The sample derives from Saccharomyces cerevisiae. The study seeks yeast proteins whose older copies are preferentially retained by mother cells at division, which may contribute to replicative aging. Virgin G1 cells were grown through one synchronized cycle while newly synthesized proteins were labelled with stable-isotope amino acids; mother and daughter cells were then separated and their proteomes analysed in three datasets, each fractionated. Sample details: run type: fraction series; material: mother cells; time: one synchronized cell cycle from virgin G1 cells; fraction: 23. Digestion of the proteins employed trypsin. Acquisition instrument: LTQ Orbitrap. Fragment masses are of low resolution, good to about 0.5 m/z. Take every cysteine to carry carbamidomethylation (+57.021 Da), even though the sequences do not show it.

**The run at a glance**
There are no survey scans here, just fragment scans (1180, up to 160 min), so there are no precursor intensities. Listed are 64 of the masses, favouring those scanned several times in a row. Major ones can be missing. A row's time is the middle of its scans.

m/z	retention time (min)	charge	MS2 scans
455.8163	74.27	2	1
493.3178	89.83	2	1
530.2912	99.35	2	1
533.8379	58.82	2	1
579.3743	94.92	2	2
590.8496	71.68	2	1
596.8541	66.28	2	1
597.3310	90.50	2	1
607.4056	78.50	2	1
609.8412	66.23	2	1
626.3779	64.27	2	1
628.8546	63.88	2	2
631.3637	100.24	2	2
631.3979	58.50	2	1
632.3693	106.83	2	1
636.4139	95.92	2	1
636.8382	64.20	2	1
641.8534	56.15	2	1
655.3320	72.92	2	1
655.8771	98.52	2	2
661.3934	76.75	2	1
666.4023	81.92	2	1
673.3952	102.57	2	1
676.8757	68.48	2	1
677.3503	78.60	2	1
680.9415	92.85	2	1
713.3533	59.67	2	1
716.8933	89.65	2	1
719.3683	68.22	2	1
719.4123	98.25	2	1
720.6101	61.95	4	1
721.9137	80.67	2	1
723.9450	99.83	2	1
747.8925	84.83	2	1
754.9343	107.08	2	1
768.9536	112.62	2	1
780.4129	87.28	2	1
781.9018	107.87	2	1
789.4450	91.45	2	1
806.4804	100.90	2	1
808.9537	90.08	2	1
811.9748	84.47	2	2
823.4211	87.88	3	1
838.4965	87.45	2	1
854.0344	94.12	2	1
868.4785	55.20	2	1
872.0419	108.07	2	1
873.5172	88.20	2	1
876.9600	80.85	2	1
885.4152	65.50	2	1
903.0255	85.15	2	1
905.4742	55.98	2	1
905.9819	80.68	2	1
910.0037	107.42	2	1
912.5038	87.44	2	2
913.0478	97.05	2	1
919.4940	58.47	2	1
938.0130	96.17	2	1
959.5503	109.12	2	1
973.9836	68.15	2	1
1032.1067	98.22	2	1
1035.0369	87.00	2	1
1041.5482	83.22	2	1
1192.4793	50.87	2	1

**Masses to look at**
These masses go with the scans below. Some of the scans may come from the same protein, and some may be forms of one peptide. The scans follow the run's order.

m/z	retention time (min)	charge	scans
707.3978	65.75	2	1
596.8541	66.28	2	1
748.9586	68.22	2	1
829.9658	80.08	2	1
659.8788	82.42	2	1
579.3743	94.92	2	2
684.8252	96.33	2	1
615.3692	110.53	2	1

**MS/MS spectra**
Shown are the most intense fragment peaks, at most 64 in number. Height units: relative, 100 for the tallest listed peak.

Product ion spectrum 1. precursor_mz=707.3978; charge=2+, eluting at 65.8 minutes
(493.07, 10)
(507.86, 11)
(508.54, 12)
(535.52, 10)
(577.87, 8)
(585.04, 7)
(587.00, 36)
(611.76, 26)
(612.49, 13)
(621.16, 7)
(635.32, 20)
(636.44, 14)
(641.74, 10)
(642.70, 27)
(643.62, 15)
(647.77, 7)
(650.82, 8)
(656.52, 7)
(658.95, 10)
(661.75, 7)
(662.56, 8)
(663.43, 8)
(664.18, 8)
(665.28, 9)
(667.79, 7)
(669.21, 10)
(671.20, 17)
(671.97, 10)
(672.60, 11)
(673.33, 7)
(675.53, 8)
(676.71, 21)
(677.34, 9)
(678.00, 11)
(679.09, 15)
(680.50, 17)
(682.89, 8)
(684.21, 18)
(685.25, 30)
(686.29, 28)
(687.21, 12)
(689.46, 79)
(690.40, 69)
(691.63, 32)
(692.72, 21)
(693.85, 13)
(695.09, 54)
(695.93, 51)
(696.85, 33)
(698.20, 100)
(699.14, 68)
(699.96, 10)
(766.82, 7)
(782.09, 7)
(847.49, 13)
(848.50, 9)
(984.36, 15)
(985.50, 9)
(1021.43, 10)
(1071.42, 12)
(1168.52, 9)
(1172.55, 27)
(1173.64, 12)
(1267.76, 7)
Possible identities:
  IQTSHAQIAAFVK: very strong
Source protein: Peroxisomal membrane protein PMP27 (PEX11, Q12462)
Peak assignments: 535.52 (y5), 847.49 (y8 +AQI), 493.07 (y9++ +H), 1071.42 (y10 +S), 1172.55 (y11 +T), 587.00 (y11++), 650.82 (y12++ +Q), 1021.43 (b10), 1168.52 (b11 +F), 585.04 (b11++), 1267.76 (b12 +V), 621.16 (b6-NH3), 698.20 (prec-H2O++), 1173.64 (y11 M+1)

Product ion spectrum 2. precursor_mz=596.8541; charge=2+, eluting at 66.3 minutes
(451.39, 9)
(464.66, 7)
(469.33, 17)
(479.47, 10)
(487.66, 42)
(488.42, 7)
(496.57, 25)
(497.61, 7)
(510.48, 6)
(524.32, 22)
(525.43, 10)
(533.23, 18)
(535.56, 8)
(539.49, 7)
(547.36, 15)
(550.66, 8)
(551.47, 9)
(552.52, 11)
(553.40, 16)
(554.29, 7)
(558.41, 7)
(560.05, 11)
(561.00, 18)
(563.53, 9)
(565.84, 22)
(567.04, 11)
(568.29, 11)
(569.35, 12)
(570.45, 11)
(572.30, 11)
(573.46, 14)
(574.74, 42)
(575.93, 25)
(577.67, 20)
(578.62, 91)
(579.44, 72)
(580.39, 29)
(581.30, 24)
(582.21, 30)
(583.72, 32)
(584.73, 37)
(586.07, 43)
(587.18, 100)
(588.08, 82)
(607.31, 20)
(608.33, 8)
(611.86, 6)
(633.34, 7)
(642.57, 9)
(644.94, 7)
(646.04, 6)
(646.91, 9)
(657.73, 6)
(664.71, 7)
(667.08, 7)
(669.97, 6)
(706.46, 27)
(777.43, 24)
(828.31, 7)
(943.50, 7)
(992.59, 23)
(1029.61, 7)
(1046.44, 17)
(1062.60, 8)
Possible identities:
  VTSQAVNNLIK[Label:13C(6)]: very strong
Source protein: Ribonuclease P/MRP protein subunit RPP1 (RPP1, P38786)
Peak assignments: 607.31 (y5), 706.46 (y6 +V), 777.43 (y7 +A), 992.59 (y9 +SQ), 547.36 (y10++ +T), 568.29 (b6-H2O), 569.35 (b6-NH3), 608.33 (y5 M+1)

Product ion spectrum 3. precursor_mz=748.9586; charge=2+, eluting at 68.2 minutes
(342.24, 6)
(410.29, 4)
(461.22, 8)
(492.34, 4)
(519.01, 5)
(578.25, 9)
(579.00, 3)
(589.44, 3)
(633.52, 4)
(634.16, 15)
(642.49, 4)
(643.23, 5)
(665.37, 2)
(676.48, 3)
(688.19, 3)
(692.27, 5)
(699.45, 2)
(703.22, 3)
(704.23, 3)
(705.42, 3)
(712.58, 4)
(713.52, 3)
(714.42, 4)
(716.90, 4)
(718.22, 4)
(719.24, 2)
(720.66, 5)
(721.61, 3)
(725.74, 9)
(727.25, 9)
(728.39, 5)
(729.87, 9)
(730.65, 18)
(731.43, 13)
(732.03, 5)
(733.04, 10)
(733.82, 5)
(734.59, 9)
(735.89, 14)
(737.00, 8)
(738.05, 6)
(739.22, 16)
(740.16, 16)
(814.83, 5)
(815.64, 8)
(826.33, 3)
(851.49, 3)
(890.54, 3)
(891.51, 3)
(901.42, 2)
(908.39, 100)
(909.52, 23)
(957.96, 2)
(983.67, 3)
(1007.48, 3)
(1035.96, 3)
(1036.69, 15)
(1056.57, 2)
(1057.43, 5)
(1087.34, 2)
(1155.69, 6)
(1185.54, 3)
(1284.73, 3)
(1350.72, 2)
Possible identities:
  IVELK[Label:13C(6)]PNTSVSLGK[Label:13C(6)]: moderate
Source protein: tRNA (adenine(58)-N(1))-methyltransferase non-catalytic subunit TRM6 (GCD10, P41814), if the peptide is right
Peak assignments: 410.29 (y4), 908.39 (y9), 1155.69 (y11 +LK[Label:13C(6)]), 1284.73 (y12 +E), 342.24 (b3 +IVE), 589.44 (b5 +LK[Label:13C(6)]), 901.42 (b8 +PNT), 492.34 (y5-NH3), 890.54 (y9-H2O), 578.25 (y6-H2O or y11++), 909.52 (y9 M+1)

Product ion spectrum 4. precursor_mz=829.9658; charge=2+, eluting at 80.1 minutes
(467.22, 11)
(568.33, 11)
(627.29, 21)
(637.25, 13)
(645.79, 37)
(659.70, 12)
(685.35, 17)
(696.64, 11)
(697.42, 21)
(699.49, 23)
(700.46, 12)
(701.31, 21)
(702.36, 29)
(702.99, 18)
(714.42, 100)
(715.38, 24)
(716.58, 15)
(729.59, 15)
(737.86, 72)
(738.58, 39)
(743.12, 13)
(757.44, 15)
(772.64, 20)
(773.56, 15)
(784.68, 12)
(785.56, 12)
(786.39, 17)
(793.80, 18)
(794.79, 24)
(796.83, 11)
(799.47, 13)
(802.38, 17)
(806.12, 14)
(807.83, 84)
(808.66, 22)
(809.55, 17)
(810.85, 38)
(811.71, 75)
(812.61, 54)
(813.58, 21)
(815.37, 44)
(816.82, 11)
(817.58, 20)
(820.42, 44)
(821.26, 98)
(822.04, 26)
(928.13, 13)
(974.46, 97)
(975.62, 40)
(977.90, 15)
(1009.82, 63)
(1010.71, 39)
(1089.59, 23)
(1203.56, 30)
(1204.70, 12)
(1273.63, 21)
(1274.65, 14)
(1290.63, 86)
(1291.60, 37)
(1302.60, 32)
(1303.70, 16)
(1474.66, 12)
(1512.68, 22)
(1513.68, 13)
Possible identities:
  AIAISNDFISNRPIK: very strong
Source protein: tRNA dimethylallyltransferase (MOD5, P07884)
Peak assignments: 627.29 (y5), 714.42 (y6 +S), 974.46 (y8 +FI), 1089.59 (y9 +D), 1203.56 (y10 +N), 1290.63 (y11 +S), 645.79 (y11++), 702.36 (y12++ +I), 1474.66 (y13 +A), 737.86 (y13++), 685.35 (b7), 1302.60 (b12), 1512.68 (b14 +PI), 1273.63 (y11-NH3), 815.37 (b8-NH3), 821.26 (prec-H2O++), 715.38 (y6 M+1), 975.62 (y8 M+1), 1204.70 (y10 M+1), 1274.65 (y11-NH3 M+1), 1291.60 (y11 M+1), 1303.70 (b12 M+1), 1513.68 (b14 M+1)

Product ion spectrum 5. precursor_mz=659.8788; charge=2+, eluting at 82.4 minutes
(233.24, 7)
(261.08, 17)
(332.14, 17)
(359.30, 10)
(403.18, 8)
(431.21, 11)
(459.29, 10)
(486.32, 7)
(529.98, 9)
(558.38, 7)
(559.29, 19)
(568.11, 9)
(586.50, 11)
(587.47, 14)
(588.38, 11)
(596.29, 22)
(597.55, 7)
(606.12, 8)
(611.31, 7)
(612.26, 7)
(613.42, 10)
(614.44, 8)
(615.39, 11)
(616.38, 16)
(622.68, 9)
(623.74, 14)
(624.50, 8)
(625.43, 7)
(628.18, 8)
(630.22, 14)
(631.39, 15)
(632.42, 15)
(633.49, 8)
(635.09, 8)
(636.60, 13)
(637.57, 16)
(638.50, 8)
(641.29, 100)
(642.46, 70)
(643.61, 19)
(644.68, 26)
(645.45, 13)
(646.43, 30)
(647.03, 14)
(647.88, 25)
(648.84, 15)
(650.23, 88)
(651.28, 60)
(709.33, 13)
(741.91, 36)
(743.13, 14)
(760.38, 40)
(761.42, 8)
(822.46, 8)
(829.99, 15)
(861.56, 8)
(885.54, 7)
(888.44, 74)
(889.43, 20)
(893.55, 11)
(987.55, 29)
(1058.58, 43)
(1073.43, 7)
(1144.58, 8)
Possible identities:
  FLAVQNSSLLAR: very strong
Source protein: Peroxisomal membrane protein PMP27 (PEX11, Q12462)
Peak assignments: 359.30 (y3 +LAR), 646.43 (y6 +SSL), 760.38 (y7 +N), 888.44 (y8 +Q), 987.55 (y9 +V), 1058.58 (y10 +A), 529.98 (y10++), 586.50 (y11++ +L), 261.08 (b2 +FL), 332.14 (b3 +A), 431.21 (b4 +V), 1073.43 (b10), 1144.58 (b11 +A), 233.24 (a2), 403.18 (a4), 559.29 (b5 or y5), 761.42 (y7 M+1), 889.43 (y8 M+1)

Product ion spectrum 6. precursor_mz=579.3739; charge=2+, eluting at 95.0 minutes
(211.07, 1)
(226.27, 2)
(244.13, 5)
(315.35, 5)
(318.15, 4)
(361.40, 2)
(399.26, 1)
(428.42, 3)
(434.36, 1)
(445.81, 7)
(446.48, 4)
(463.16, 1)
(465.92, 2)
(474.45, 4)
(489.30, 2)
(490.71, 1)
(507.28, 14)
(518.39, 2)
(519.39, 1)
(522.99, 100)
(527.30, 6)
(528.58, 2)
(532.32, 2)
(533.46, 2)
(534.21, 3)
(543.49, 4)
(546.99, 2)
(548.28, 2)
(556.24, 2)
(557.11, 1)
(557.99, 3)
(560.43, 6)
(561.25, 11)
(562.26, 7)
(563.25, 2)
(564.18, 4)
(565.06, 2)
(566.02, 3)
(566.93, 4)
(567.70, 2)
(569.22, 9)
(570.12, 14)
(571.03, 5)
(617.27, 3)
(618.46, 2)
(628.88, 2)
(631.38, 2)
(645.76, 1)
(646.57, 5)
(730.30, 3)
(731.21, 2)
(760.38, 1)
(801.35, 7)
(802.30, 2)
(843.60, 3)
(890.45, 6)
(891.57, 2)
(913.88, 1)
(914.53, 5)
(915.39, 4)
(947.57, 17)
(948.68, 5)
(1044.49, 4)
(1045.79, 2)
Possible identities: no peptide assigned

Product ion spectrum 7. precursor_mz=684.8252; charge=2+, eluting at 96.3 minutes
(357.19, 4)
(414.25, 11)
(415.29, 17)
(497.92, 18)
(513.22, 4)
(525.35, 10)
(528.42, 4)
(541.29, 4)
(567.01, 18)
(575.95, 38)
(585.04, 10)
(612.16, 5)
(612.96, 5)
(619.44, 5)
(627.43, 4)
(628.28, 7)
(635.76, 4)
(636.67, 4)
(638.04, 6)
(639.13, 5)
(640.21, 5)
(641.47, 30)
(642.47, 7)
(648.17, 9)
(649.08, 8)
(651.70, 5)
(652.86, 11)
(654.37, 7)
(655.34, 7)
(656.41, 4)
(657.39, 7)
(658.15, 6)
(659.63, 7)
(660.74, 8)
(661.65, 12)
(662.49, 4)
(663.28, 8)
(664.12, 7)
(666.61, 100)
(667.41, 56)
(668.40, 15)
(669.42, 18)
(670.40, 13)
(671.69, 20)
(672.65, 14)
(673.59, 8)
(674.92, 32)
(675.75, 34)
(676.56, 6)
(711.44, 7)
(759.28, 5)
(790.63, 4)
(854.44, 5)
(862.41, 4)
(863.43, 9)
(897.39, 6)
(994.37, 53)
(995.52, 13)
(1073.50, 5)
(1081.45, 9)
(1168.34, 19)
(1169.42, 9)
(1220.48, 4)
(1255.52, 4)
Possible identities:
  ISSSPWWCFAK: very strong
Source protein: Ribosome quality control complex subunit 2 (RQC2, Q12532)
Peak assignments: 525.35 (y4), 711.44 (y5 +W), 897.39 (y6 +W), 994.37 (y7 +P), 497.92 (y7++), 1081.45 (y8 +S), 541.29 (y8++), 1168.34 (y9 +S), 585.04 (y9++), 1255.52 (y10 +S), 628.28 (y10++), 575.95 (y9-H2O++), 357.19 (b4-H2O), 675.75 (prec-H2O++), 995.52 (y7 M+1), 1169.42 (y9 M+1)

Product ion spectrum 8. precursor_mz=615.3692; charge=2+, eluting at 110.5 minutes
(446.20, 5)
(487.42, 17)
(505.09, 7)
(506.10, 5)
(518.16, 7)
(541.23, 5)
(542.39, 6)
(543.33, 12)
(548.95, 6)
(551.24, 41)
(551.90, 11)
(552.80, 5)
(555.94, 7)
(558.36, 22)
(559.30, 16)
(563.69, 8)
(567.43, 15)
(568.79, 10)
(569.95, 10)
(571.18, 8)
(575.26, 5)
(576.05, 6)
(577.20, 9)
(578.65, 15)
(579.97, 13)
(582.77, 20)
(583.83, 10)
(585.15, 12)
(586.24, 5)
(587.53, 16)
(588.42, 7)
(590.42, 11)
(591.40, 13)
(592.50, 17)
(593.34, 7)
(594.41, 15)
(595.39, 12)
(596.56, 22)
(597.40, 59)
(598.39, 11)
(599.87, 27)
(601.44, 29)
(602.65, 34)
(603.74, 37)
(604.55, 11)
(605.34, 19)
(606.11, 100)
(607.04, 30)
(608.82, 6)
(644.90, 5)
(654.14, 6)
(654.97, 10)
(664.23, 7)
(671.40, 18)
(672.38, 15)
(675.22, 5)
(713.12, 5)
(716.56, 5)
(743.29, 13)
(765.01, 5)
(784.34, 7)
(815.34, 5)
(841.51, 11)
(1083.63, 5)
Possible identities:
  AGPYGILANILK: very strong
Source protein: Uncharacterized protein YLR287C (YLR287C, Q05881)
Peak assignments: 487.42 (y4), 558.36 (y5 +A), 671.40 (y6 +L), 841.51 (y8 +GI), 551.24 (y10++ +PY), 579.97 (y11++ +G), 446.20 (b5), 743.29 (b8 +ILA), 1083.63 (b11 +NIL), 606.11 (prec-H2O++)

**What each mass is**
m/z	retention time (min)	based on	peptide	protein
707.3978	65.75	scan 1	IQTSHAQIAAFVK	PEX11
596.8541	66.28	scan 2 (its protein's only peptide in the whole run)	VTSQAVNNLIK[Label:13C(6)]	RPP1 (rests on one peptide)
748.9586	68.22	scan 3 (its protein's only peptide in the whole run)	IVELK[Label:13C(6)]PNTSVSLGK[Label:13C(6)] (uncertain)	GCD10, if the peptide is right (rests on one peptide)
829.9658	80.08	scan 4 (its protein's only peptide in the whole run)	AIAISNDFISNRPIK	MOD5 (rests on one peptide)
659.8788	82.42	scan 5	FLAVQNSSLLAR	PEX11
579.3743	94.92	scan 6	unassigned	-
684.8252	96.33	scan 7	ISSSPWWCFAK	RQC2
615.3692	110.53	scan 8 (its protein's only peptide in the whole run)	AGPYGILANILK	YLR287C (rests on one peptide)

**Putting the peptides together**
- Scans 1 and 5: 2 peptides of Peroxisomal membrane protein PMP27 (PEX11, Q12462). These scans cover residues 38-49 and 150-162 of its 236 residues.